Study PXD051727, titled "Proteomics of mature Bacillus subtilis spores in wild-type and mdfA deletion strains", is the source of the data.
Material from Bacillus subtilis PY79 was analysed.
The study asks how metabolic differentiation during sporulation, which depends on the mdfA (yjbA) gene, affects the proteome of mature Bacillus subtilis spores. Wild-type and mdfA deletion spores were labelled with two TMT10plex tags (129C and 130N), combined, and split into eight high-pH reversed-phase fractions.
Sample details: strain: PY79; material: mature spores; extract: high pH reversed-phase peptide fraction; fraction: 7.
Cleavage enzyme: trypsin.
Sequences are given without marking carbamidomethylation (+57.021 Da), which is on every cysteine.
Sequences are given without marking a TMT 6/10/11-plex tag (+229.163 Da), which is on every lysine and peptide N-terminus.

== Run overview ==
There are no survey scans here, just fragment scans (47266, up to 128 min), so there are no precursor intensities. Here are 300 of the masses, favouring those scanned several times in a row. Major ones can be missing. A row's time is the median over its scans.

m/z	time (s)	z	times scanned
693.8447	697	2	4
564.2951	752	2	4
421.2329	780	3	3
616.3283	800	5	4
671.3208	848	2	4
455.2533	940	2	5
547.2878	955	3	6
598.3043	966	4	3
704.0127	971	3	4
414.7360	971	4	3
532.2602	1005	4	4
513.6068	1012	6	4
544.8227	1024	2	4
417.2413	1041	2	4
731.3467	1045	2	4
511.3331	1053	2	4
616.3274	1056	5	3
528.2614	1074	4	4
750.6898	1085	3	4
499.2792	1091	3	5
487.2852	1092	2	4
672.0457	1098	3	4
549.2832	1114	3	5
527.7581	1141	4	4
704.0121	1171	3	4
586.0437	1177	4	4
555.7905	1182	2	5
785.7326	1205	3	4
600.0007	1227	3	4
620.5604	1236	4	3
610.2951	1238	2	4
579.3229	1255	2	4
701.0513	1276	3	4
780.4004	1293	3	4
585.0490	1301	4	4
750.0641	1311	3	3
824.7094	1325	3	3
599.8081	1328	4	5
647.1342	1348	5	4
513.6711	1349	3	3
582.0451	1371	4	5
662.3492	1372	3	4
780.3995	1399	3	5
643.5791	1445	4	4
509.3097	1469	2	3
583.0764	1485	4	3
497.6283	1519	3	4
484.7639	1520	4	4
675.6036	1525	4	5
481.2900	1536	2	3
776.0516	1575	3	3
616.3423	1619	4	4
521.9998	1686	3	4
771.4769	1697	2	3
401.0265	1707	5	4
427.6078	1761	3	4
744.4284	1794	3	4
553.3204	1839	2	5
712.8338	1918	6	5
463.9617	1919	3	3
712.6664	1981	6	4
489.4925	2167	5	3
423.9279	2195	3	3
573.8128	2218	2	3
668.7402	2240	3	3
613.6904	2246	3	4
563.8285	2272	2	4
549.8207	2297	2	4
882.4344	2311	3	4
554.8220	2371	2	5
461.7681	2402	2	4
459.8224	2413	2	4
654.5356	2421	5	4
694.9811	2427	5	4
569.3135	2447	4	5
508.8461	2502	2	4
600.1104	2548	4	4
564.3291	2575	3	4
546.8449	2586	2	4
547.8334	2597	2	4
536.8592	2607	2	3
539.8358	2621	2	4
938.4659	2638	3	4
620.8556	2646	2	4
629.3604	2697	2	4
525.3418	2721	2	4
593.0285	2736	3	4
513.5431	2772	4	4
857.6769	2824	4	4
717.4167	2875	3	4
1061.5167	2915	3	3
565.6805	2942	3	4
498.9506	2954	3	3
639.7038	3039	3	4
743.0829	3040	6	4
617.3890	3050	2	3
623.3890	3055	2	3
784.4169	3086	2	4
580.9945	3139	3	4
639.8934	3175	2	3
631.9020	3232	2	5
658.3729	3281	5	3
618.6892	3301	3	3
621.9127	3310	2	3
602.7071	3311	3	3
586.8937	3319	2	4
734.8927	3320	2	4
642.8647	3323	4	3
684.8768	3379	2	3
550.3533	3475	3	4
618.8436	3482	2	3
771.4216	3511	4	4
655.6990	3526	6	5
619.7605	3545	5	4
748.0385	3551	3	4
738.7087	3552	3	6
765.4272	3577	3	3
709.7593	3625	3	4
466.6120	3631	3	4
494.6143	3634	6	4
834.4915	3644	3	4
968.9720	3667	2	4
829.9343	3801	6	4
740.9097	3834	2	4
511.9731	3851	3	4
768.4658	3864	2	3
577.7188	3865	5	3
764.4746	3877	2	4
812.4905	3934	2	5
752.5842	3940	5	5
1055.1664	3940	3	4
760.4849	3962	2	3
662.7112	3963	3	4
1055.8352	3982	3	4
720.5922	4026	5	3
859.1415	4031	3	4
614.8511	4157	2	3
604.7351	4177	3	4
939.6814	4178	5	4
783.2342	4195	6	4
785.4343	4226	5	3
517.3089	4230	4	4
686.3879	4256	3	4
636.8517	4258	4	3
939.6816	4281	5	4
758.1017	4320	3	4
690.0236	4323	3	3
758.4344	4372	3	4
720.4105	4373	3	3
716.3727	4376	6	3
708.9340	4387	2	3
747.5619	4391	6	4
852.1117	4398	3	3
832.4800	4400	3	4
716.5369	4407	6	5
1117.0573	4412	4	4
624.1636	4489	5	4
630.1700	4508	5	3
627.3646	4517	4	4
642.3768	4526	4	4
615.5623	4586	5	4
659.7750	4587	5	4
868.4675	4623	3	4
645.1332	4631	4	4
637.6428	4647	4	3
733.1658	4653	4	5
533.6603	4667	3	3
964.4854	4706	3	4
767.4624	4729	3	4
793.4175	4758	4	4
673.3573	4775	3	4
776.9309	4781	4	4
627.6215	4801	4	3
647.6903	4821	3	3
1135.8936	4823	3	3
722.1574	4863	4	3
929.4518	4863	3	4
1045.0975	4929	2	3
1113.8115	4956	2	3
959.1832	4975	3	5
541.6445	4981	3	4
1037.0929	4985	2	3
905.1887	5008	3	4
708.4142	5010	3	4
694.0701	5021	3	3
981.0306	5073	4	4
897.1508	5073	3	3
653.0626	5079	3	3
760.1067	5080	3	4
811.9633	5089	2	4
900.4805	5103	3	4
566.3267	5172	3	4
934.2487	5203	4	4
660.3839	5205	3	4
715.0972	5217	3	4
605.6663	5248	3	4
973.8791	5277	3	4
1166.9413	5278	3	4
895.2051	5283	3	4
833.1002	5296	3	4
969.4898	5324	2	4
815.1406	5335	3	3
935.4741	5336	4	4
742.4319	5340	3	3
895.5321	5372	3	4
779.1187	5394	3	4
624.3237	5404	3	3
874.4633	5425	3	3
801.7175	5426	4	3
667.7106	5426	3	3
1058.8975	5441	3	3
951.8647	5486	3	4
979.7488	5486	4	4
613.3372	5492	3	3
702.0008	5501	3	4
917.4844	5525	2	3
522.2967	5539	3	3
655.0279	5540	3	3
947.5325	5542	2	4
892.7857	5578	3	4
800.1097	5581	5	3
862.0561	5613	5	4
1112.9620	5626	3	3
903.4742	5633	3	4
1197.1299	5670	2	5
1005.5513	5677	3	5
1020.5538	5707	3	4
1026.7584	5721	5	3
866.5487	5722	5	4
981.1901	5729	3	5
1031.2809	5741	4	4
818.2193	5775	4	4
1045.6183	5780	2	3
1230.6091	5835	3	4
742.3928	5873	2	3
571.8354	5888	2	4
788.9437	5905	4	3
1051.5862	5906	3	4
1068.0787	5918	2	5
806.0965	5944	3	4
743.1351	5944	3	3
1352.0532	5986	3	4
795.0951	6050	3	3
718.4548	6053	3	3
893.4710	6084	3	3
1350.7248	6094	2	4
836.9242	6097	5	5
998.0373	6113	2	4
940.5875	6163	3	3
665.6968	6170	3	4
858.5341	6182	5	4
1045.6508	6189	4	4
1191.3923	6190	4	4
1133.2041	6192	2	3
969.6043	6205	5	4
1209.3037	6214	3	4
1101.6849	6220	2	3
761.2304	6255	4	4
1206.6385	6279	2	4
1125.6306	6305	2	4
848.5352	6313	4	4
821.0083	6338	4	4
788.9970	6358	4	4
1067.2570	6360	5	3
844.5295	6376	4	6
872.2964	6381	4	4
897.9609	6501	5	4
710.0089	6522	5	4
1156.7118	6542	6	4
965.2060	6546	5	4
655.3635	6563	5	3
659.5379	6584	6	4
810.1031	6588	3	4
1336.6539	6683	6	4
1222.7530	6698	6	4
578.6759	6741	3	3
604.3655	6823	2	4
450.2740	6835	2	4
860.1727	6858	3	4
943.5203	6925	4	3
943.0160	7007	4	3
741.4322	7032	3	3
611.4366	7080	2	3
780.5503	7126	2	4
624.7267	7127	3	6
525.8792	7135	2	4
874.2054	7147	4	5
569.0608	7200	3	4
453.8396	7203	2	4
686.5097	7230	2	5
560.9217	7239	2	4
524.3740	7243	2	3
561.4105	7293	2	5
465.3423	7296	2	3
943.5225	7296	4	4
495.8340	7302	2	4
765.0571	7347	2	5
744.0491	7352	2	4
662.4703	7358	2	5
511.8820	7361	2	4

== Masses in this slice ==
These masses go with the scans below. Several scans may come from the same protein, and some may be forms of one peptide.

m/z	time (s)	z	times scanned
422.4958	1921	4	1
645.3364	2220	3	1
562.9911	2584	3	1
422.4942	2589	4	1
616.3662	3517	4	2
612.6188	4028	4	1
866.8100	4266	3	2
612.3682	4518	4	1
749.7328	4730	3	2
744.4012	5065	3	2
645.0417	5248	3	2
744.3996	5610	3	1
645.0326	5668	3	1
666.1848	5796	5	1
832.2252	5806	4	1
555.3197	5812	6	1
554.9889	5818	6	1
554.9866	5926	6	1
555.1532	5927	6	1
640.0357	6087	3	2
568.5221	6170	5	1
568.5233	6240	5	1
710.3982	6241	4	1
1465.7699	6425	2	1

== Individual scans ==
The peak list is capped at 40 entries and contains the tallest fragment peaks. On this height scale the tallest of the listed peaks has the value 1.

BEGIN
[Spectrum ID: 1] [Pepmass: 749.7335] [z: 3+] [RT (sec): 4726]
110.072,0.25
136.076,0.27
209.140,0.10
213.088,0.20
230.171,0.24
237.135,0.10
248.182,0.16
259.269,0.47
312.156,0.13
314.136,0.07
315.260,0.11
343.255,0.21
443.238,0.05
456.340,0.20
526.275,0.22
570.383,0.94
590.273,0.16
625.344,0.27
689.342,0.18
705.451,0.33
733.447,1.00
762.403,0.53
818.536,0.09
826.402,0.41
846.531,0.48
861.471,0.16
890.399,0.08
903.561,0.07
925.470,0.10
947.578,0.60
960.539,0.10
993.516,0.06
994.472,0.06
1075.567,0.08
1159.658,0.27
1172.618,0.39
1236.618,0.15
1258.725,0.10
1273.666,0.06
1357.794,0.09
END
Peak annotations:
| m/z | ion |
|---|---|
| 890.399 | y(7) |
| 343.255 | b(1) +L |
| 456.340 | b(2) +L |
| 570.383 | b(3) +N |
| 733.447 | b(4) +Y |
| 846.531 | b(5) +I |
| 947.578 | b(6) +T |
| 1159.658 | b(8) +PD |
| 1258.725 | b(9) +V |
| 1357.794 | b(10) +V |
| 443.238 | y(4)-CH4SO |
| 590.273 | y(5)-CH4SO |
| 689.342 | y(6)-CH4SO |
| 826.402 | y(7)-CH4SO |
| 925.470 | y(8)-CH4SO |
| 1236.618 | y(11)-CH4SO |
| 315.260 | a(1) |
| 705.451 | a(4) |
| 818.536 | a(5) |
| 209.140 | int VH-CO |
| 213.088 | int PD |
| 237.135 | int VH |
| 312.156 | int PDV |
| 314.136 | int TPD |
| 110.072 | H immonium |
| 136.076 | Y immonium |
| 230.171 | cleaved tag |
Peptide candidates:
* LLNYITPDVVHVM[Oxidation]M[Oxidation]QGR: confident
From: Vegetative protein 296 (sufC, P80866)

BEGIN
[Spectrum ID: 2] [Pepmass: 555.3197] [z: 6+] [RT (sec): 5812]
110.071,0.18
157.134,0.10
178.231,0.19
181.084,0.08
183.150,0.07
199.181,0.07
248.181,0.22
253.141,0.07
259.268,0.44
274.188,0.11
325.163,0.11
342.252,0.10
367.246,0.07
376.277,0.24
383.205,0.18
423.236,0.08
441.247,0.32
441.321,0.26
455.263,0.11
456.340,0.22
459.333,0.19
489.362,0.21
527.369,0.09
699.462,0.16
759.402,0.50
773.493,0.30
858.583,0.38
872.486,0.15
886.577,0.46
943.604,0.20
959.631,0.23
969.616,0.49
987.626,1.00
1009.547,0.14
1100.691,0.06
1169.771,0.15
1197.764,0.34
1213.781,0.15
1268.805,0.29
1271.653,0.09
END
Peak annotations:
| m/z | ion |
|---|---|
| 274.188 | y(2) +VR |
| 759.402 | y(7) |
| 872.486 | y(8) +I |
| 1009.547 | y(9) +H |
| 1271.653 | y(11) +FD |
| 773.493 | b(3) +EKG |
| 886.577 | b(4) +L |
| 987.626 | b(5) +T |
| 1197.764 | b(7) +PL |
| 1268.805 | b(8) +A |
| 969.616 | b(5)-H2O |
| 858.583 | a(4) |
| 959.631 | a(5) |
| 1169.771 | a(7) |
| 423.236 | int LTHA |
| 110.071 | H immonium |
Peptide candidates:
* EKGLTPLAILLTHAHFDHIGALDEVR as its M+2 isotope: probable
From: Probable metallo-hydrolase YqgX (yqgX, P54501)

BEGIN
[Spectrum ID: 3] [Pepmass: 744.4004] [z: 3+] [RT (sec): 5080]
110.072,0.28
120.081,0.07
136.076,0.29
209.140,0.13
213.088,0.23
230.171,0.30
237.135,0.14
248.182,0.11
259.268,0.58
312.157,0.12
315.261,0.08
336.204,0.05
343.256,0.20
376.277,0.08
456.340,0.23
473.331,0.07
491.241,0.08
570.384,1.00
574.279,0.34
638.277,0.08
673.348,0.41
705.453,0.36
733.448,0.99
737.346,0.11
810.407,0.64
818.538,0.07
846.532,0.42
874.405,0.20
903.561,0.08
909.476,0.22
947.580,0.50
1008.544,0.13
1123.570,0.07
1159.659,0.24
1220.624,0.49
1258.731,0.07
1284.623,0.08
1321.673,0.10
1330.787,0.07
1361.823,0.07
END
Relative to scan 1, this peptide measures about 16.00 Da lighter. Recurring here: that scan's b(1), b(2), b(3), b(4), b(5), b(6), b(8) and b(9). Moved by the same mass: scan 1's y(7) to 874.405.
Peak annotations:
| m/z | ion |
|---|---|
| 491.241 | y(4) |
| 638.277 | y(5) +M[Oxidation] |
| 737.346 | y(6) +V |
| 874.405 | y(7) +H |
| 1284.623 | y(11) |
| 343.256 | b(1) +L |
| 456.340 | b(2) +L |
| 570.384 | b(3) +N |
| 733.448 | b(4) +Y |
| 846.532 | b(5) +I |
| 947.580 | b(6) +T |
| 1159.659 | b(8) +PD |
| 1258.731 | b(9) +V |
| 574.279 | y(5)-CH4SO |
| 673.348 | y(6)-CH4SO |
| 810.407 | y(7)-CH4SO |
| 909.476 | y(8)-CH4SO |
| 1008.544 | y(9)-CH4SO |
| 1123.570 | y(10)-CH4SO |
| 1220.624 | y(11)-CH4SO |
| 1321.673 | y(12)-CH4SO |
| 315.261 | a(1) |
| 705.453 | a(4) |
| 818.538 | a(5) |
| 209.140 | int VH-CO |
| 213.088 | int PD |
| 237.135 | int VH |
| 312.157 | int PDV |
| 336.204 | int VVH |
| 110.072 | H immonium |
| 136.076 | Y immonium |
| 230.171 | cleaved tag |
Peptide candidates:
* LLNYITPDVVHVM[Oxidation]MQGR: probable
* LLNYITPDVVHVMM[Oxidation]QGR: unlikely
Too few site-determining ions to place the modification firmly.
From: Vegetative protein 296 (sufC, P80866)

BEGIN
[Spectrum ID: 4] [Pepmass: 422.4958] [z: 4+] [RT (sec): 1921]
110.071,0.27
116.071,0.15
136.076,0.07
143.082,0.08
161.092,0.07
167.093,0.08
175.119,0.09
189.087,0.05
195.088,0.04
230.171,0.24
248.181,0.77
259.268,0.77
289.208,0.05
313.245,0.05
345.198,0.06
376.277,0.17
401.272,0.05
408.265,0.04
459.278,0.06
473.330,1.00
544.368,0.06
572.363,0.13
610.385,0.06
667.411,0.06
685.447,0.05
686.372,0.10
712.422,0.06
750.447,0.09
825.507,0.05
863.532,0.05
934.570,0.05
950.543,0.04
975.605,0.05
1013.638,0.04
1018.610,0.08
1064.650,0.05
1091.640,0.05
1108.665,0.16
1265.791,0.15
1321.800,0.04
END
Peak annotations:
| m/z | ion |
|---|---|
| 376.277 | y(1) +K |
| 473.330 | y(2) +P |
| 610.385 | y(3) +H |
| 667.411 | y(4) +G |
| 750.447 | y(5)-CH4SO |
| 863.532 | y(6)-CH4SO |
| 934.570 | y(7)-CH4SO |
| 289.208 | a(1) |
| 110.071 | H immonium |
| 230.171 | cleaved tag |
Peptide candidates:
* STLSAAIM[Oxidation]GHPK: probable
From: Vegetative protein 296 (sufC, P80866)

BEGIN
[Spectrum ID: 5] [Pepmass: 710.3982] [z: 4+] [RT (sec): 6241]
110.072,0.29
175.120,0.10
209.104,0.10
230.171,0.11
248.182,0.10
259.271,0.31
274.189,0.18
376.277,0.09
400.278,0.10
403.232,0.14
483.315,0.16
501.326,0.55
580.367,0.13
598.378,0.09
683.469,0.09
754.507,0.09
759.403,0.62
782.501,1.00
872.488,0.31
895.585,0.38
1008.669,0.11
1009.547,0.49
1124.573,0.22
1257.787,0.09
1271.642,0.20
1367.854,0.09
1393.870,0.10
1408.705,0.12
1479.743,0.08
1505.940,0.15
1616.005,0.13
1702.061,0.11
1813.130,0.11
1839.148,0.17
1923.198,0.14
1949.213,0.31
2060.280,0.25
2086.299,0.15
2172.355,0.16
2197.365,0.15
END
Peak annotations:
| m/z | ion |
|---|---|
| 175.120 | y(1) +R |
| 274.189 | y(2) +V |
| 403.232 | y(3) +E |
| 759.403 | y(7) |
| 872.488 | y(8) +I |
| 1009.547 | y(9) +H |
| 1124.573 | y(10) +D |
| 1271.642 | y(11) +F |
| 1408.705 | y(12) +H |
| 1479.743 | y(13) +A |
| 400.278 | b(2) +GL |
| 501.326 | b(3) +T |
| 598.378 | b(4) +P |
| 782.501 | b(6) +LA |
| 895.585 | b(7) +I |
| 1008.669 | b(8) +L |
| 483.315 | b(3)-H2O |
| 580.367 | b(4)-H2O |
| 754.507 | a(6) |
| 209.104 | int HA |
| 110.072 | H immonium |
| 230.171 | cleaved tag |
Peptide candidates:
* GLTPLAILLTHAHFDHIGALDEVR: confident
From: Probable metallo-hydrolase YqgX (yqgX, P54501)

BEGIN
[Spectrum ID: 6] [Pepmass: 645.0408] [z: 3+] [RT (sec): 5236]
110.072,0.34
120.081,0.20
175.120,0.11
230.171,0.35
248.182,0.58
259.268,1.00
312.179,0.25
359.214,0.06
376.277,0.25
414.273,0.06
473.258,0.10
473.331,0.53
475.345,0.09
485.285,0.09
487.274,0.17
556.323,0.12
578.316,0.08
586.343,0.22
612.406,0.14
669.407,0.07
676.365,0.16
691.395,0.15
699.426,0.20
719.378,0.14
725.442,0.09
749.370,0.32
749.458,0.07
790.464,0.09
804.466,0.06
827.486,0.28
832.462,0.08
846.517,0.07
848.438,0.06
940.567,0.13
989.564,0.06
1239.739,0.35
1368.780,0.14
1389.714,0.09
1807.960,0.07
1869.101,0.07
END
Peak annotations:
| m/z | ion |
|---|---|
| 376.277 | y(1) +K |
| 473.331 | y(2) +P |
| 473.258 | b(2) +NE |
| 586.343 | b(3) +I |
| 699.426 | b(4) +L |
| 827.486 | b(5) +Q |
| 940.567 | b(6) +L |
| 230.171 | cleaved tag |
Peptide candidates:
* NEILQLMM[Oxidation]IEPK: possible
* NEILQLM[Oxidation]MIEPK: unlikely
Too few site-determining ions to place the modification firmly.
From: Vegetative protein 296 (sufC, P80866)

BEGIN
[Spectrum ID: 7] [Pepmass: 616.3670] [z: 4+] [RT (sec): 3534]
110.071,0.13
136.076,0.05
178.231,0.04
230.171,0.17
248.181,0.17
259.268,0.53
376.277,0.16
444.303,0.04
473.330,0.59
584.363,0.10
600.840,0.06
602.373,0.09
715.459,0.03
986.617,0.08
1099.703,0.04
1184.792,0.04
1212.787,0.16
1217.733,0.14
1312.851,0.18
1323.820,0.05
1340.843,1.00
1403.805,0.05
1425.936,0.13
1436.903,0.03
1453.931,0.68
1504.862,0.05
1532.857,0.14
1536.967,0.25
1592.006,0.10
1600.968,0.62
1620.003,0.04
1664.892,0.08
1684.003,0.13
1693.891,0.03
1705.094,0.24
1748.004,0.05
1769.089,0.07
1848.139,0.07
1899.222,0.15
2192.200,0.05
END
Peak annotations:
| m/z | ion |
|---|---|
| 376.277 | y(1) +K |
| 473.330 | y(2) +P |
| 602.373 | y(3) +E |
| 715.459 | y(4) +I |
| 986.617 | b(4) |
| 1099.703 | b(5) +I |
| 1212.787 | b(6) +L |
| 1340.843 | b(7) +Q |
| 1453.931 | b(8) +L |
| 1600.968 | b(9) +M[Oxidation] |
| 1748.004 | b(10) +M[Oxidation] |
| 584.363 | y(3)-H2O |
| 1323.820 | b(7)-NH3 |
| 1436.903 | b(8)-NH3 |
| 1536.967 | b(9)-CH4SO |
| 1684.003 | b(10)-CH4SO |
| 1184.792 | a(6) |
| 1312.851 | a(7) |
| 1425.936 | a(8) |
| 230.171 | cleaved tag |
Peptide candidates:
* KRNEILQLM[Oxidation]M[Oxidation]IEPK: confident
From: Vegetative protein 296 (sufC, P80866)

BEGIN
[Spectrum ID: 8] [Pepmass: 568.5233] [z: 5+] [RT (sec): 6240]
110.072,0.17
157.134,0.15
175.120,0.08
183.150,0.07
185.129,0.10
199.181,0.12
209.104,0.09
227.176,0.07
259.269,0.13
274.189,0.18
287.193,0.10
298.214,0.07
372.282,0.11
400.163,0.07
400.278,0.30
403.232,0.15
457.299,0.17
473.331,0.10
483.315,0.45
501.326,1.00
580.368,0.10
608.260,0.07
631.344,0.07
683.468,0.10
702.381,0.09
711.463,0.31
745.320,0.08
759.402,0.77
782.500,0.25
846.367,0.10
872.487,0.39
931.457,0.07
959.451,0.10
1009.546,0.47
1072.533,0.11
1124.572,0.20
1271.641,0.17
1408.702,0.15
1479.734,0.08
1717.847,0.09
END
The same neutral mass as scan 5, in a different charge state and at about the same time. The peaks in common include that scan's y(3), y(7), y(8), y(9), y(10), y(11), y(12) and y(13).
Peak annotations:
| m/z | ion |
|---|---|
| 175.120 | y(1) +R |
| 274.189 | y(2) +V |
| 403.232 | y(3) +E |
| 631.344 | y(5) +LD |
| 702.381 | y(6) +A |
| 759.402 | y(7) +G |
| 872.487 | y(8) +I |
| 1009.546 | y(9) +H |
| 1124.572 | y(10) +D |
| 1271.641 | y(11) +F |
| 1408.702 | y(12) +H |
| 1479.734 | y(13) +A |
| 1717.847 | y(15) +TH |
| 287.193 | b(1) +G |
| 400.278 | b(2) +L |
| 501.326 | b(3) +T |
| 711.463 | b(5) +PL |
| 782.500 | b(6) +A |
| 483.315 | b(3)-H2O |
| 580.368 | b(4)-H2O |
| 372.282 | a(2) |
| 473.331 | a(3) |
| 683.468 | a(5) |
| 157.134 | int LA-CO |
| 185.129 | int LA |
| 199.181 | int IL-CO |
| 209.104 | int HA |
| 227.176 | int IL |
| 298.214 | int LAI |
| 400.163 | int HFD |
| 110.072 | H immonium |
Peptide candidates:
* GLTPLAILLTHAHFDHIGALDEVR: confident
From: Probable metallo-hydrolase YqgX (yqgX, P54501)

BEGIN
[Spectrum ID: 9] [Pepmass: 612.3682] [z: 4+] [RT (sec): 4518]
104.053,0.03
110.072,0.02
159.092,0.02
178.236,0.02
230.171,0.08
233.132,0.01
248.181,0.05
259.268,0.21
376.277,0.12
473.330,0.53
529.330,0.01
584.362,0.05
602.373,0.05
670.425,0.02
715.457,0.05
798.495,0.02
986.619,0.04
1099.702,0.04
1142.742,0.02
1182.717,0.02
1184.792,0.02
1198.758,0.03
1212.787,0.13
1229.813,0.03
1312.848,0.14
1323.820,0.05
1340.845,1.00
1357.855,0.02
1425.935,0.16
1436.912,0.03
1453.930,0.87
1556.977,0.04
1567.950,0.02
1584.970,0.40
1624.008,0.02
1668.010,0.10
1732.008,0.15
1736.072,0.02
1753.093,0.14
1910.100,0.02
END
Relative to scan 7, the neutral mass is about 16.00 Da lighter. The peaks in common include scan 7's b(5), b(6), b(7), b(8), y(1), y(2), y(3) and y(4). Shifted by that mass: scan 7's b(9) to 1584.970, b(10) to 1732.008.
Peak annotations:
| m/z | ion |
|---|---|
| 376.277 | y(1) +K |
| 473.330 | y(2) +P |
| 602.373 | y(3) +E |
| 715.457 | y(4) +I |
| 986.619 | b(4) |
| 1099.702 | b(5) +I |
| 1212.787 | b(6) +L |
| 1340.845 | b(7) +Q |
| 1453.930 | b(8) +L |
| 1584.970 | b(9) +M |
| 1732.008 | b(10) +M[Oxidation] |
| 584.362 | y(3)-H2O |
| 798.495 | y(5)-CH4SO |
| 1323.820 | b(7)-NH3 |
| 1436.912 | b(8)-NH3 |
| 1567.950 | b(9)-NH3 |
| 1668.010 | b(10)-CH4SO |
| 1184.792 | a(6) |
| 1312.848 | a(7) |
| 1425.935 | a(8) |
| 1556.977 | a(9) |
| 104.053 | M immonium |
| 230.171 | cleaved tag |
Peptide candidates:
* KRNEILQLMM[Oxidation]IEPK: likely
* KRNEILQLM[Oxidation]MIEPK: unlikely
Too few site-determining ions to place the modification firmly.
From: Vegetative protein 296 (sufC, P80866)

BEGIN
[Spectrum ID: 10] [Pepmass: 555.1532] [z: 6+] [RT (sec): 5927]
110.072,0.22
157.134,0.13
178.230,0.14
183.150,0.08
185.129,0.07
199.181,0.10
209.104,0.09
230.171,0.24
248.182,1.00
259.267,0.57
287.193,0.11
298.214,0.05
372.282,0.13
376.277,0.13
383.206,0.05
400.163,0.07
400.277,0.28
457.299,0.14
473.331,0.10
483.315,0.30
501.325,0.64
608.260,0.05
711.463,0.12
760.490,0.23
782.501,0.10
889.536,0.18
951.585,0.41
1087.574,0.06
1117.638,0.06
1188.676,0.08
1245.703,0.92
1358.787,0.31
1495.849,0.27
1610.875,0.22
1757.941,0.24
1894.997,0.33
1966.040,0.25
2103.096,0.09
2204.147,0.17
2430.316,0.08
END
Peak annotations:
| m/z | ion |
|---|---|
| 376.277 | y(1) +K |
| 760.490 | y(4) +VRE |
| 889.536 | y(5) +E |
| 1117.638 | y(7) +LD |
| 1188.676 | y(8) +A |
| 1245.703 | y(9) +G |
| 1358.787 | y(10) +I |
| 1495.849 | y(11) +H |
| 1610.875 | y(12) +D |
| 1757.941 | y(13) +F |
| 1894.997 | y(14) +H |
| 1966.040 | y(15) +A |
| 2103.096 | y(16) +H |
| 2204.147 | y(17) +T |
| 2430.316 | y(19) +LL |
| 287.193 | b(1) +G |
| 400.277 | b(2) +L |
| 501.325 | b(3) +T |
| 711.463 | b(5) +PL |
| 782.501 | b(6) +A |
| 483.315 | b(3)-H2O |
| 372.282 | a(2) |
| 473.331 | a(3) |
| 157.134 | int LA-CO |
| 185.129 | int LA |
| 209.104 | int HA |
| 298.214 | int LAI |
| 400.163 | int HFD |
| 110.072 | H immonium |
| 230.171 | cleaved tag |
Peptide candidates:
* GLTPLAILLTHAHFDHIGALDEVREK as its M+1 isotope: confident
From: Probable metallo-hydrolase YqgX (yqgX, P54501)

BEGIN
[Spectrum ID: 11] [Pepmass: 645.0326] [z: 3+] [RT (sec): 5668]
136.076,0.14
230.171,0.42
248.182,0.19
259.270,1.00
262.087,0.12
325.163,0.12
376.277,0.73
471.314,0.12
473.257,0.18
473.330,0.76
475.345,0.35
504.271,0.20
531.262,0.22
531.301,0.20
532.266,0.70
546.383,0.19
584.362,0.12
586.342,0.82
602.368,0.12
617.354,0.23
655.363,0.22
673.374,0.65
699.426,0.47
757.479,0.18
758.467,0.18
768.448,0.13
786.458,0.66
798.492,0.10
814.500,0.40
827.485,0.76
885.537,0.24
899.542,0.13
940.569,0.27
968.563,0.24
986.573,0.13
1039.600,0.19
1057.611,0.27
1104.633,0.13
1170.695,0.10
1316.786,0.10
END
Against scan 7, this peptide measures about 529.36 Da lighter. Shared peaks include scan 7's y(1), y(2) and y(3).
Peak annotations:
| m/z | ion |
|---|---|
| 376.277 | y(1) +K |
| 473.330 | y(2) +P |
| 602.368 | y(3) +E |
| 473.257 | b(2) +NE |
| 586.342 | b(3) +I |
| 699.426 | b(4) +L |
| 827.485 | b(5) +Q |
| 940.569 | b(6) +L |
| 584.362 | y(3)-H2O |
| 798.492 | y(5)-CH4SO |
| 230.171 | cleaved tag |
Peptide candidates:
* NEILQLMM[Oxidation]IEPK: possible
* NEILQLM[Oxidation]MIEPK: possible
Too few site-determining ions to place the modification firmly.
From: Vegetative protein 296 (sufC, P80866)

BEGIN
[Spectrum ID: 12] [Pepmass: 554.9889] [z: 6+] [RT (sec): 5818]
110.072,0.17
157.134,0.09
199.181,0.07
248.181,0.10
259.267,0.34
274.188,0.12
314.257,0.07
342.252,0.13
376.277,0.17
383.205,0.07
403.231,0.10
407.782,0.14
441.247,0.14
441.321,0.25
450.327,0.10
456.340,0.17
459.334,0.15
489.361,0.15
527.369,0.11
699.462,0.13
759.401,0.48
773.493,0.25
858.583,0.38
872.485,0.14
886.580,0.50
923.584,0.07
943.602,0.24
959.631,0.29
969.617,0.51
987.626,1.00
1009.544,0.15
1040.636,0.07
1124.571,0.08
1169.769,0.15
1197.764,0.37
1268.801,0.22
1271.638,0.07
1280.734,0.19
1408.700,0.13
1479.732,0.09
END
Compared with scan 8, the neutral mass is about 486.31 Da heavier. The peaks in common include scan 8's y(3), y(7), y(8), y(9), y(10), y(11), y(12) and y(13). Moved by the same mass: scan 8's b(1) to 773.493 (b(3) here), b(2) to 886.580 (b(4) here), b(3) to 987.626 (b(5) here), b(5) to 1197.764 (b(7) here), b(6) to 1268.801 (b(8) here).
Peak annotations:
| m/z | ion |
|---|---|
| 274.188 | y(2) +VR |
| 403.231 | y(3) +E |
| 759.401 | y(7) |
| 872.485 | y(8) +I |
| 1009.544 | y(9) +H |
| 1124.571 | y(10) +D |
| 1271.638 | y(11) +F |
| 1408.700 | y(12) +H |
| 1479.732 | y(13) +A |
| 773.493 | b(3) +EKG |
| 886.580 | b(4) +L |
| 987.626 | b(5) +T |
| 1197.764 | b(7) +PL |
| 1268.801 | b(8) +A |
| 923.584 | b(13) 2+ |
| 969.617 | b(5)-H2O |
| 858.583 | a(4) |
| 959.631 | a(5) |
| 1169.769 | a(7) |
| 110.072 | H immonium |
Peptide candidates:
* EKGLTPLAILLTHAHFDHIGALDEVR: confident
From: Probable metallo-hydrolase YqgX (yqgX, P54501)

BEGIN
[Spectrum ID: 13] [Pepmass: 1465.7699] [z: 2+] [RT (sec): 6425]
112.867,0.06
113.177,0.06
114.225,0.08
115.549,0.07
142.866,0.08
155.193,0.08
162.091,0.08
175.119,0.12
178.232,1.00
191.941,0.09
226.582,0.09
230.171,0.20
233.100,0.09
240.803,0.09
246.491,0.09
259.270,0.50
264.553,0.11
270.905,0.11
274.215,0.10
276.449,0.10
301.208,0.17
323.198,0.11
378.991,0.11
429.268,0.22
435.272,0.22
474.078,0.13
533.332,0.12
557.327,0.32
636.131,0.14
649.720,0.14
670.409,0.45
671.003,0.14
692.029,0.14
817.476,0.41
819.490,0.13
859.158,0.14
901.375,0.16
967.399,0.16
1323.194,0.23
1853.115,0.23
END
Peak annotations:
| m/z | ion |
|---|---|
| 175.119 | y(1) +R |
| 435.272 | y(3) +FL |
| 301.208 | b(1) +A |
| 429.268 | b(2) +Q |
| 557.327 | b(4) +AG |
| 670.409 | b(5) +L |
| 817.476 | b(6) +F |
| 230.171 | cleaved tag |
Peptide candidates:
* AQAGLFLAMQYPSEISGVTNADFLR as its M+2 isotope: probable
From: Vegetative protein 296 (sufC, P80866)

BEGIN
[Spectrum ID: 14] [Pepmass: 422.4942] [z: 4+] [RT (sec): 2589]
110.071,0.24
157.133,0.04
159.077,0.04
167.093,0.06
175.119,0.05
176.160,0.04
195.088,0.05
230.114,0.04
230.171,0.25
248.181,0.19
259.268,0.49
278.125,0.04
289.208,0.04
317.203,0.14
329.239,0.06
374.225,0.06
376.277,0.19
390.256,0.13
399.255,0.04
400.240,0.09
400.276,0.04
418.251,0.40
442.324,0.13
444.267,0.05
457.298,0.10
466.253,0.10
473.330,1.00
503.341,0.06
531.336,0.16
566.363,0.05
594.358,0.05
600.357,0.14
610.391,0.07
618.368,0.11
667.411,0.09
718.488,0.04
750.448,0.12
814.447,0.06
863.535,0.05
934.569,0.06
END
The same precursor as scan 4, but 11 min later. The peaks in common include that scan's y(1), y(2), y(3) and y(4).
Peak annotations:
| m/z | ion |
|---|---|
| 376.277 | y(1) +K |
| 473.330 | y(2) +P |
| 610.391 | y(3) +H |
| 667.411 | y(4) +G |
| 814.447 | y(5) +M[Oxidation] |
| 317.203 | b(1) +S |
| 418.251 | b(2) +T |
| 531.336 | b(3) +L |
| 618.368 | b(4) +S |
| 750.448 | y(5)-CH4SO |
| 863.535 | y(6)-CH4SO |
| 934.569 | y(7)-CH4SO |
| 400.240 | b(2)-H2O |
| 600.357 | b(4)-H2O |
| 289.208 | a(1) |
| 390.256 | a(2) |
| 503.341 | a(3) |
| 159.077 | int SA |
| 167.093 | int GH-CO |
| 195.088 | int GH |
| 230.114 | int SAA |
| 110.071 | H immonium |
| 230.171 | cleaved tag |
Peptide candidates:
* STLSAAIM[Oxidation]GHPK: confident
From: Vegetative protein 296 (sufC, P80866)

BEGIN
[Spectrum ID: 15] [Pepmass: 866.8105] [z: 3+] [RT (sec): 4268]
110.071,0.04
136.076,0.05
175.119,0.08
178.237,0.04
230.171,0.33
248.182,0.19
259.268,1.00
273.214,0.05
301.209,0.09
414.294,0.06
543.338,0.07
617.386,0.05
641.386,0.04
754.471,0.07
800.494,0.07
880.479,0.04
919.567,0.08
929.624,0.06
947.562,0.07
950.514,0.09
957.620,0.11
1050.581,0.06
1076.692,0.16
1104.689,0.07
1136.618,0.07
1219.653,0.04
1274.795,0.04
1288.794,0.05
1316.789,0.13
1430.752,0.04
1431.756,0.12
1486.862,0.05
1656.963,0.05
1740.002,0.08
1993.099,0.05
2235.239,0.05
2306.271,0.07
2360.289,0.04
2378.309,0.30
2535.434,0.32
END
Peak annotations:
| m/z | ion |
|---|---|
| 175.119 | y(1) +R |
| 950.514 | y(8) |
| 1136.618 | y(10) +SV |
| 301.209 | b(1) +A |
| 414.294 | b(2) +L |
| 543.338 | b(3) +E |
| 957.620 | b(5) +GK |
| 1104.689 | b(6) +F |
| 1219.653 | y(11)-CH4SO |
| 1430.752 | y(13)-CH4SO |
| 273.214 | a(1) |
| 929.624 | a(5) |
| 1076.692 | a(6) |
| 136.076 | Y immonium |
| 230.171 | cleaved tag |
Peptide candidates:
* ALEGKFPNM[Oxidation]SVATVYNNLR: probable
From: Peroxide operon regulator (perR, P71086)

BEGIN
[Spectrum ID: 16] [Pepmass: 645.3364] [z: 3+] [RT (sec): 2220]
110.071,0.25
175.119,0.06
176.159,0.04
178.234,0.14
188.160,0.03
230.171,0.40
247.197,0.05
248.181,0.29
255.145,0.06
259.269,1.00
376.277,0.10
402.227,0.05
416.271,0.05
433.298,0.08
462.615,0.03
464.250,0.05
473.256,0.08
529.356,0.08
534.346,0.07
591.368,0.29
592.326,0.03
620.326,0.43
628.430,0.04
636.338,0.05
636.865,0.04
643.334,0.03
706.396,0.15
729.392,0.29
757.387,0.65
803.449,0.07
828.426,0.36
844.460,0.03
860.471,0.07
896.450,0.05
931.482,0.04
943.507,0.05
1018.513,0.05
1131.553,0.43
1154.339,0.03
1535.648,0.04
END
Peak annotations:
| m/z | ion |
|---|---|
| 376.277 | y(1) +K |
| 433.298 | y(2) +G |
| 534.346 | y(3) +T |
| 591.368 | y(4) +G |
| 706.396 | y(5) +N[Deamidated] |
| 803.449 | y(6) +P |
| 402.227 | y(6) 2+ |
| 860.471 | y(7) +G |
| 473.256 | b(3) +GGE |
| 620.326 | b(4) +F |
| 757.387 | b(5) +H |
| 828.426 | b(6) +A |
| 464.250 | b(7) 2+ +V |
| 1131.553 | b(9) +M[Oxidation]G |
| 416.271 | y(2)-NH3 |
| 943.507 | y(8)-CH4SO |
| 729.392 | a(5) |
| 110.071 | H immonium |
| 230.171 | cleaved tag |
Peptide candidates:
* GGEFHAVM[Oxidation]GPN[Deamidated]GTGK: confident
From: Vegetative protein 296 (sufC, P80866)

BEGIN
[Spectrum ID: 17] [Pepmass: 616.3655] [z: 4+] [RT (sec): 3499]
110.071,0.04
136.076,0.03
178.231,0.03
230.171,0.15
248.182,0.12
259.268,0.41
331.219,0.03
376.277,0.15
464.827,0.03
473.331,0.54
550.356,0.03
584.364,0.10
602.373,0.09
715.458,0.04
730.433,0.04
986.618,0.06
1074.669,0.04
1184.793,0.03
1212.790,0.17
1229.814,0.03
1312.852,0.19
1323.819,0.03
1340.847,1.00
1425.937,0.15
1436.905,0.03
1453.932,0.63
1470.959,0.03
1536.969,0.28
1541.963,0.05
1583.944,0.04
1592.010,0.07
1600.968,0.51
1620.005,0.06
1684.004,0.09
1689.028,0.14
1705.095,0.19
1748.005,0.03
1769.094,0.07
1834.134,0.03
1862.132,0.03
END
Same precursor as scan 7. Recurring here: scan 7's b(7), b(8), b(9), b(10), y(1), y(2), y(3) and y(4).
Peak annotations:
| m/z | ion |
|---|---|
| 376.277 | y(1) +K |
| 473.331 | y(2) +P |
| 602.373 | y(3) +E |
| 715.458 | y(4) +I |
| 986.618 | b(4) |
| 550.356 | b(5) 2+ +I |
| 1212.790 | b(6) +L |
| 1340.847 | b(7) +Q |
| 1453.932 | b(8) +L |
| 1600.968 | b(9) +M[Oxidation] |
| 1748.005 | b(10) +M[Oxidation] |
| 584.364 | y(3)-H2O |
| 1323.819 | b(7)-NH3 |
| 1436.905 | b(8)-NH3 |
| 1536.969 | b(9)-CH4SO |
| 1583.944 | b(9)-NH3 |
| 1684.004 | b(10)-CH4SO |
| 1184.793 | a(6) |
| 1312.852 | a(7) |
| 1425.937 | a(8) |
| 230.171 | cleaved tag |
Peptide candidates:
* KRNEILQLM[Oxidation]M[Oxidation]IEPK: confident
From: Vegetative protein 296 (sufC, P80866)

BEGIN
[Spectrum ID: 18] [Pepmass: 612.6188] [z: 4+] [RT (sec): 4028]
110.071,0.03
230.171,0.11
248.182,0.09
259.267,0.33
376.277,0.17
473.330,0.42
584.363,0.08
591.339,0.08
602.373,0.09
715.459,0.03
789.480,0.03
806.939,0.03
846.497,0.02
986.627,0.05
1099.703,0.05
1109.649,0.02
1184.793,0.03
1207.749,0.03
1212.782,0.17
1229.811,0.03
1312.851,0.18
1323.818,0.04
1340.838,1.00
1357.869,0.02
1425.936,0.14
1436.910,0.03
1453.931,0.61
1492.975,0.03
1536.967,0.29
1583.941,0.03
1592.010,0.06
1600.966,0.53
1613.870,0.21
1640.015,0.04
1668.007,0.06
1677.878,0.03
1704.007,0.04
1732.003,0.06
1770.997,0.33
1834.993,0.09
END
Peak annotations:
| m/z | ion |
|---|---|
| 376.277 | y(1) +K |
| 473.330 | y(2) +P |
| 602.373 | y(3) +E |
| 715.459 | y(4) +I |
| 846.497 | y(5) +M |
| 986.627 | b(4) |
| 1099.703 | b(5) +I |
| 1212.782 | b(6) +L |
| 1340.838 | b(7) +Q |
| 1453.931 | b(8) +L |
| 1600.966 | b(9) +M[Oxidation] |
| 1732.003 | b(10) +M |
| 584.363 | y(3)-H2O |
| 1323.818 | b(7)-NH3 |
| 1436.910 | b(8)-NH3 |
| 1536.967 | b(9)-CH4SO |
| 1583.941 | b(9)-NH3 |
| 1668.007 | b(10)-CH4SO |
| 1184.793 | a(6) |
| 1312.851 | a(7) |
| 1425.936 | a(8) |
| 1704.007 | a(10) |
| 230.171 | cleaved tag |
Peptide candidates:
* KRNEILQLM[Oxidation]MIEPK as its M+1 isotope: probable
* KRNEILQLMM[Oxidation]IEPK as its M+1 isotope: unlikely
Too few site-determining ions to place the modification firmly.
From: Vegetative protein 296 (sufC, P80866)

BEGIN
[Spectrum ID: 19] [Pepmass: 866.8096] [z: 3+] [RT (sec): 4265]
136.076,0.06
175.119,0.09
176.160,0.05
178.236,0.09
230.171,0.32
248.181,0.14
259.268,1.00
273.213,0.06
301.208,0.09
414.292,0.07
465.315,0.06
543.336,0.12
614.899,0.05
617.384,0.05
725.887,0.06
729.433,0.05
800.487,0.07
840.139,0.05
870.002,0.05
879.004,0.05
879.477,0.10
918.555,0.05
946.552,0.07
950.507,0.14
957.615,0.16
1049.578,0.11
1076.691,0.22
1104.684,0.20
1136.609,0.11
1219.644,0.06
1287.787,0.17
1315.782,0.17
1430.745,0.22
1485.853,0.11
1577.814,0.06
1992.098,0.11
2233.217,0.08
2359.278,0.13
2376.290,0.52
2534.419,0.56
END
The same precursor as scan 15 and at about the same time. The peaks in common include scan 15's b(1), b(2), b(3), b(5), b(6), y(1), y(8) and y(10).
Peak annotations:
| m/z | ion |
|---|---|
| 175.119 | y(1) +R |
| 879.477 | y(7) |
| 950.507 | y(8) +A |
| 1049.578 | y(9) +V |
| 1136.609 | y(10) +S |
| 301.208 | b(1) +A |
| 414.292 | b(2) +L |
| 543.336 | b(3) +E |
| 957.615 | b(5) +GK |
| 1104.684 | b(6) +F |
| 1315.782 | b(8) +PN |
| 1219.644 | y(11)-CH4SO |
| 1430.745 | y(13)-CH4SO |
| 1577.814 | y(14)-CH4SO |
| 1992.098 | y(16)-CH4SO |
| 1485.853 | b(10)-CH4SO |
| 273.213 | a(1) |
| 1076.691 | a(6) |
| 1287.787 | a(8) |
| 136.076 | Y immonium |
| 230.171 | cleaved tag |
Peptide candidates:
* ALEGKFPNM[Oxidation]SVATVYNNLR: confident
From: Peroxide operon regulator (perR, P71086)

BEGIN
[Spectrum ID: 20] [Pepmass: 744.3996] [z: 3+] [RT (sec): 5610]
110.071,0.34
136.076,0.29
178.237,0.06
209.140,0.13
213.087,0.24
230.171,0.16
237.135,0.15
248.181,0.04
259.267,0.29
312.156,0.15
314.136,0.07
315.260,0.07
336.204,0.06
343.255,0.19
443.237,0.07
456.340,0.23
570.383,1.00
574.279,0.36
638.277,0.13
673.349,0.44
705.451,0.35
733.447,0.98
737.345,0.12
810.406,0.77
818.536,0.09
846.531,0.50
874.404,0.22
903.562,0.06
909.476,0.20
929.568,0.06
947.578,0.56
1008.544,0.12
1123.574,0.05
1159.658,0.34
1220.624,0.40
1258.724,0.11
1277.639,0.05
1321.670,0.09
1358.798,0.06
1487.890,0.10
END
Same precursor as scan 3, but 9 min later. A modification may sit on another residue here, which would move the fragments between the two sites. Shared peaks include scan 3's b(4), b(5), b(6), b(8), b(9), y(5), y(6) and y(7).
Peak annotations:
| m/z | ion |
|---|---|
| 638.277 | y(5) |
| 737.345 | y(6) +V |
| 874.404 | y(7) +H |
| 343.255 | b(1) +L |
| 456.340 | b(2) +L |
| 570.383 | b(3) +N |
| 733.447 | b(4) +Y |
| 846.531 | b(5) +I |
| 947.578 | b(6) +T |
| 1159.658 | b(8) +PD |
| 1258.724 | b(9) +V |
| 443.237 | y(4)-CH4SO |
| 574.279 | y(5)-CH4SO |
| 673.349 | y(6)-CH4SO |
| 810.406 | y(7)-CH4SO |
| 909.476 | y(8)-CH4SO |
| 1008.544 | y(9)-CH4SO |
| 1123.574 | y(10)-CH4SO |
| 1220.624 | y(11)-CH4SO |
| 1321.670 | y(12)-CH4SO |
| 929.568 | b(6)-H2O |
| 315.260 | a(1) |
| 705.451 | a(4) |
| 818.536 | a(5) |
| 209.140 | int VH-CO |
| 213.087 | int PD |
| 237.135 | int VH |
| 312.156 | int PDV |
| 314.136 | int TPD |
| 336.204 | int VVH |
| 110.071 | H immonium |
| 136.076 | Y immonium |
| 230.171 | cleaved tag |
Peptide candidates:
* LLNYITPDVVHVMM[Oxidation]QGR: possible
* LLNYITPDVVHVM[Oxidation]MQGR: possible
Too few site-determining ions to place the modification firmly.
From: Vegetative protein 296 (sufC, P80866)

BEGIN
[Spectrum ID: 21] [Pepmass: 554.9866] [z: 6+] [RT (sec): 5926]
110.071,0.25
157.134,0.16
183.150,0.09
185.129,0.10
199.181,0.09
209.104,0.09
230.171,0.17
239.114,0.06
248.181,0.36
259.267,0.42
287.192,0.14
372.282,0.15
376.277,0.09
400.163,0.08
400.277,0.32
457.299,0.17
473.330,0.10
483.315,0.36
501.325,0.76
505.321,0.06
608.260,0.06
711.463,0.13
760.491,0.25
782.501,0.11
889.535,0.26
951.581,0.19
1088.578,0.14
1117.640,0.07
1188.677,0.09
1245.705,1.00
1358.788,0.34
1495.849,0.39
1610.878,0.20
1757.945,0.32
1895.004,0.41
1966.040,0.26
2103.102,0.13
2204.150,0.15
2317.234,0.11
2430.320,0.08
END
Compared with scan 8, the neutral mass is about 486.30 Da heavier. Recurring here: that scan's b(1), b(2), b(3), b(5) and b(6). Moved by the same mass: that scan's y(2) to 760.491 (y(4) here), y(3) to 889.535 (y(5) here), y(5) to 1117.640 (y(7) here), y(6) to 1188.677 (y(8) here), y(7) to 1245.705 (y(9) here).
Peak annotations:
| m/z | ion |
|---|---|
| 376.277 | y(1) +K |
| 505.321 | y(2) +E |
| 760.491 | y(4) +VR |
| 889.535 | y(5) +E |
| 1117.640 | y(7) +LD |
| 1188.677 | y(8) +A |
| 1245.705 | y(9) +G |
| 1358.788 | y(10) +I |
| 1495.849 | y(11) +H |
| 1610.878 | y(12) +D |
| 1757.945 | y(13) +F |
| 1895.004 | y(14) +H |
| 1966.040 | y(15) +A |
| 2103.102 | y(16) +H |
| 2204.150 | y(17) +T |
| 2317.234 | y(18) +L |
| 2430.320 | y(19) +L |
| 287.192 | b(1) +G |
| 400.277 | b(2) +L |
| 501.325 | b(3) +T |
| 711.463 | b(5) +PL |
| 782.501 | b(6) +A |
| 483.315 | b(3)-H2O |
| 372.282 | a(2) |
| 473.330 | a(3) |
| 157.134 | int LA-CO |
| 185.129 | int LA |
| 209.104 | int HA |
| 239.114 | int TH |
| 400.163 | int HFD |
| 110.071 | H immonium |
| 230.171 | cleaved tag |
Peptide candidates:
* GLTPLAILLTHAHFDHIGALDEVREK: confident
From: Probable metallo-hydrolase YqgX (yqgX, P54501)

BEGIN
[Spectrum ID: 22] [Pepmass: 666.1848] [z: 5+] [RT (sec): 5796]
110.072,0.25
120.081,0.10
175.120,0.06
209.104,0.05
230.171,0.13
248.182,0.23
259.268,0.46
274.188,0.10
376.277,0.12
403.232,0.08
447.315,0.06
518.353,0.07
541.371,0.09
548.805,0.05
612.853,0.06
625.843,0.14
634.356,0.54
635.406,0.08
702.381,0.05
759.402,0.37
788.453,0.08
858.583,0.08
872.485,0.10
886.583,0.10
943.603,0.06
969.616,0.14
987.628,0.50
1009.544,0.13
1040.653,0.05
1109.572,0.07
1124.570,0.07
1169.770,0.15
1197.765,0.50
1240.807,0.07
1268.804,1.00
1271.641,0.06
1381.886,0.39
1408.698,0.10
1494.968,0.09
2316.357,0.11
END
Peak annotations:
| m/z | ion |
|---|---|
| 175.120 | y(1) +R |
| 274.188 | y(2) +V |
| 403.232 | y(3) +E |
| 702.381 | y(6) +ALD |
| 759.402 | y(7) +G |
| 872.485 | y(8) +I |
| 1009.544 | y(9) +H |
| 1124.570 | y(10) +D |
| 1271.641 | y(11) +F |
| 1408.698 | y(12) +H |
| 886.583 | b(4) |
| 987.628 | b(5) +T |
| 1197.765 | b(7) +PL |
| 1268.804 | b(8) +A |
| 1381.886 | b(9) +I |
| 1494.968 | b(10) +L |
| 2316.357 | b(17) |
| 969.616 | b(5)-H2O |
| 858.583 | a(4) |
| 1169.770 | a(7) |
| 1240.807 | a(8) |
| 209.104 | int HA |
| 110.072 | H immonium |
| 120.081 | F immonium |
| 230.171 | cleaved tag |
Peptide candidates:
* EKGLTPLAILLTHAHFDHIGALDEVR as its M+2 isotope: confident
From: Probable metallo-hydrolase YqgX (yqgX, P54501)

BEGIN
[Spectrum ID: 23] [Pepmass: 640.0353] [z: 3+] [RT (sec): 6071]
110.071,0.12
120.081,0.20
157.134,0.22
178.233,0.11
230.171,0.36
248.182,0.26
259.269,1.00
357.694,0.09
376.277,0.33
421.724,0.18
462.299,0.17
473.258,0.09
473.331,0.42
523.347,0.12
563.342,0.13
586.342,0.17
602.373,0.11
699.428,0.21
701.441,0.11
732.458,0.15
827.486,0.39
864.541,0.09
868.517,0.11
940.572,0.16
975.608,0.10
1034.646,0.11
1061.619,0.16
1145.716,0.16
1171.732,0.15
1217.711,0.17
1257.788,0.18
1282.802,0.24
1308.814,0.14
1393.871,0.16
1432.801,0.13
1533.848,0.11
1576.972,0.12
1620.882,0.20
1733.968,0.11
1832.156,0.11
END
Peak annotations:
| m/z | ion |
|---|---|
| 376.277 | y(1) +K |
| 473.331 | y(2) +P |
| 602.373 | y(3) +E |
| 473.258 | b(2) +NE |
| 586.342 | b(3) +I |
| 699.428 | b(4) +L |
| 827.486 | b(5) +Q |
| 940.572 | b(6) +L |
| 230.171 | cleaved tag |
Peptide candidates:
* NEILQLMMIEPK as its M+1 isotope: confident
From: Vegetative protein 296 (sufC, P80866)

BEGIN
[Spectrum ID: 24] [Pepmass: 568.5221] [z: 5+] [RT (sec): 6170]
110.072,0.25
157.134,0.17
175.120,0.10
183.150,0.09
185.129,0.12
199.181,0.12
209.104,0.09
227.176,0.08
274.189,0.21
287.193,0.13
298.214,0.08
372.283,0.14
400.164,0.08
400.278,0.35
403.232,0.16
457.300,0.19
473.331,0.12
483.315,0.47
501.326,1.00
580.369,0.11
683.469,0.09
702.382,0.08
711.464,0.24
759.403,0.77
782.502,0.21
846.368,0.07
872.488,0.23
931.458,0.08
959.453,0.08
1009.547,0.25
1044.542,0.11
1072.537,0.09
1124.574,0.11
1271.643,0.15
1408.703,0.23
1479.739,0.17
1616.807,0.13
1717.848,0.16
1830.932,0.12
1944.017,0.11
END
Same precursor as scan 8. The peaks in common include that scan's y(7), y(8), y(9), y(10), y(11), y(12), y(13) and y(15).
Peak annotations:
| m/z | ion |
|---|---|
| 175.120 | y(1) +R |
| 274.189 | y(2) +V |
| 403.232 | y(3) +E |
| 702.382 | y(6) +ALD |
| 759.403 | y(7) +G |
| 872.488 | y(8) +I |
| 1009.547 | y(9) +H |
| 1124.574 | y(10) +D |
| 1271.643 | y(11) +F |
| 1408.703 | y(12) +H |
| 1479.739 | y(13) +A |
| 1616.807 | y(14) +H |
| 1717.848 | y(15) +T |
| 1830.932 | y(16) +L |
| 1944.017 | y(17) +L |
| 287.193 | b(1) +G |
| 400.278 | b(2) +L |
| 501.326 | b(3) +T |
| 711.464 | b(5) +PL |
| 782.502 | b(6) +A |
| 483.315 | b(3)-H2O |
| 580.369 | b(4)-H2O |
| 372.283 | a(2) |
| 473.331 | a(3) |
| 683.469 | a(5) |
| 157.134 | int LA-CO |
| 185.129 | int LA |
| 199.181 | int IL-CO |
| 209.104 | int HA |
| 227.176 | int IL |
| 298.214 | int LAI |
| 400.164 | int HFD |
| 110.072 | H immonium |
Peptide candidates:
* GLTPLAILLTHAHFDHIGALDEVR: confident
From: Probable metallo-hydrolase YqgX (yqgX, P54501)

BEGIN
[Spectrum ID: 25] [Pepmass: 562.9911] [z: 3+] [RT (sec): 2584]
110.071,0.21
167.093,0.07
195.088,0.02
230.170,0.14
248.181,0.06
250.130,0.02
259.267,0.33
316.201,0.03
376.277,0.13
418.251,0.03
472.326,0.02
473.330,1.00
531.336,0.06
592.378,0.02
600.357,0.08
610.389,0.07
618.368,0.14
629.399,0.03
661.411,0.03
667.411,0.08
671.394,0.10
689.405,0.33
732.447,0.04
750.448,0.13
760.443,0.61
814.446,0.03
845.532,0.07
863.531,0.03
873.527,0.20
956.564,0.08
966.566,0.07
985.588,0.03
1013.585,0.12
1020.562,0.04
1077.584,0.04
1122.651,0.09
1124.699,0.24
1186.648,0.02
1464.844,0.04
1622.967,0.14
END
Same neutral mass as scan 4, in a different charge state, but 11 min later. The peaks in common include scan 4's y(1), y(2), y(3) and y(4).
Peak annotations:
| m/z | ion |
|---|---|
| 376.277 | y(1) +K |
| 473.330 | y(2) +P |
| 610.389 | y(3) +H |
| 667.411 | y(4) +G |
| 814.446 | y(5) +M[Oxidation] |
| 418.251 | b(2) +ST |
| 531.336 | b(3) +L |
| 618.368 | b(4) +S |
| 689.405 | b(5) +A |
| 760.443 | b(6) +A |
| 873.527 | b(7) +I |
| 1020.562 | b(8) +M[Oxidation] |
| 1077.584 | b(9) +G |
| 592.378 | y(3)-H2O |
| 750.448 | y(5)-CH4SO |
| 863.531 | y(6)-CH4SO |
| 600.357 | b(4)-H2O |
| 671.394 | b(5)-H2O |
| 956.564 | b(8)-CH4SO |
| 1013.585 | b(9)-CH4SO |
| 661.411 | a(5) |
| 732.447 | a(6) |
| 845.532 | a(7) |
| 167.093 | int GH-CO |
| 195.088 | int GH |
| 110.071 | H immonium |
| 230.170 | cleaved tag |
Peptide candidates:
* STLSAAIM[Oxidation]GHPK: confident
From: Vegetative protein 296 (sufC, P80866)

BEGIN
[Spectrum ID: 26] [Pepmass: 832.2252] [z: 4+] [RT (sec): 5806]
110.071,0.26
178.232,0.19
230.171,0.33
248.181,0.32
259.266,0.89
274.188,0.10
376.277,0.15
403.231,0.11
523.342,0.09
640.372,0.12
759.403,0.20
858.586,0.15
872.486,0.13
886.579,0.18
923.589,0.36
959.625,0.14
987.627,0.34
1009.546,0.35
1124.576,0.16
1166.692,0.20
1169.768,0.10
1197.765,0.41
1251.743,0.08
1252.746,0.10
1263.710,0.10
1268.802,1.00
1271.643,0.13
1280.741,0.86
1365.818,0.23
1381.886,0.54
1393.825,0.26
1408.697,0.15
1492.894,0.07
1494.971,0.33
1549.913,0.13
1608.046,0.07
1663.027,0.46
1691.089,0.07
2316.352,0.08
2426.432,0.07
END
Peak annotations:
| m/z | ion |
|---|---|
| 274.188 | y(2) +VR |
| 403.231 | y(3) +E |
| 759.403 | y(7) |
| 872.486 | y(8) +I |
| 1009.546 | y(9) +H |
| 1124.576 | y(10) +D |
| 1271.643 | y(11) +F |
| 1408.697 | y(12) +H |
| 886.579 | b(4) |
| 987.627 | b(5) +T |
| 1197.765 | b(7) +PL |
| 1268.802 | b(8) +A |
| 1381.886 | b(9) +I |
| 1494.971 | b(10) +L |
| 1608.046 | b(11) +L |
| 923.589 | b(13) 2+ +TH |
| 2316.352 | b(17) |
| 1691.089 | b(12)-H2O |
| 858.586 | a(4) |
| 959.625 | a(5) |
| 1169.768 | a(7) |
| 110.071 | H immonium |
| 230.171 | cleaved tag |
Peptide candidates:
* EKGLTPLAILLTHAHFDHIGALDEVR as its M+1 isotope: confident
From: Probable metallo-hydrolase YqgX (yqgX, P54501)

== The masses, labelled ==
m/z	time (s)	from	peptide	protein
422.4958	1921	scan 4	STLSAAIM[Oxidation]GHPK	sufC
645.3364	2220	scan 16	GGEFHAVM[Oxidation]GPN[Deamidated]GTGK	sufC
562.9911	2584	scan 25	STLSAAIM[Oxidation]GHPK	sufC
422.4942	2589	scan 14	STLSAAIM[Oxidation]GHPK	sufC
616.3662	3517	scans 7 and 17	KRNEILQLM[Oxidation]M[Oxidation]IEPK	sufC
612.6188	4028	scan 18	KRNEILQLM[Oxidation]MIEPK as its M+1 isotope (site uncertain)	sufC
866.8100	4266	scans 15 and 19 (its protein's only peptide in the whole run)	ALEGKFPNM[Oxidation]SVATVYNNLR	perR (rests on one peptide)
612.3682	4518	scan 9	KRNEILQLMM[Oxidation]IEPK (site uncertain)	sufC
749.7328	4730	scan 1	LLNYITPDVVHVM[Oxidation]M[Oxidation]QGR	sufC
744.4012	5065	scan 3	LLNYITPDVVHVM[Oxidation]MQGR (site uncertain)	sufC
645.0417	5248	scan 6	NEILQLMM[Oxidation]IEPK (site uncertain)	sufC
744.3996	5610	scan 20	LLNYITPDVVHVMM[Oxidation]QGR (site uncertain)	sufC
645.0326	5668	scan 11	NEILQLMM[Oxidation]IEPK (site uncertain)	sufC
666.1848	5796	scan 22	EKGLTPLAILLTHAHFDHIGALDEVR as its M+2 isotope	yqgX
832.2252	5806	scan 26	EKGLTPLAILLTHAHFDHIGALDEVR as its M+1 isotope	yqgX
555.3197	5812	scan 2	EKGLTPLAILLTHAHFDHIGALDEVR as its M+2 isotope	yqgX
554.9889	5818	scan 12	EKGLTPLAILLTHAHFDHIGALDEVR	yqgX
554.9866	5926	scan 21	GLTPLAILLTHAHFDHIGALDEVREK	yqgX
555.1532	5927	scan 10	GLTPLAILLTHAHFDHIGALDEVREK as its M+1 isotope	yqgX
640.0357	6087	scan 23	NEILQLMMIEPK as its M+1 isotope	sufC
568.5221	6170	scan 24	GLTPLAILLTHAHFDHIGALDEVR	yqgX
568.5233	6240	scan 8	GLTPLAILLTHAHFDHIGALDEVR	yqgX
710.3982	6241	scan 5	GLTPLAILLTHAHFDHIGALDEVR	yqgX
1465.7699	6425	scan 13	AQAGLFLAMQYPSEISGVTNADFLR as its M+2 isotope	sufC

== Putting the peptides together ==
- Scans 1, 3, 4, 6, 7, 9, 11, 13, 14, 16, 17, 18, 20, 23 and 25: 6 peptides of Vegetative protein 296 (sufC, P80866). These scans cover residues 30-56, 80-104, 154-167 and 209-225 of its 261 residues.
- Scans 2, 5, 8, 10, 12, 21, 22, 24 and 26: 3 peptides of Probable metallo-hydrolase YqgX (yqgX, P54501). These scans cover residues 42-69 of its 211 residues.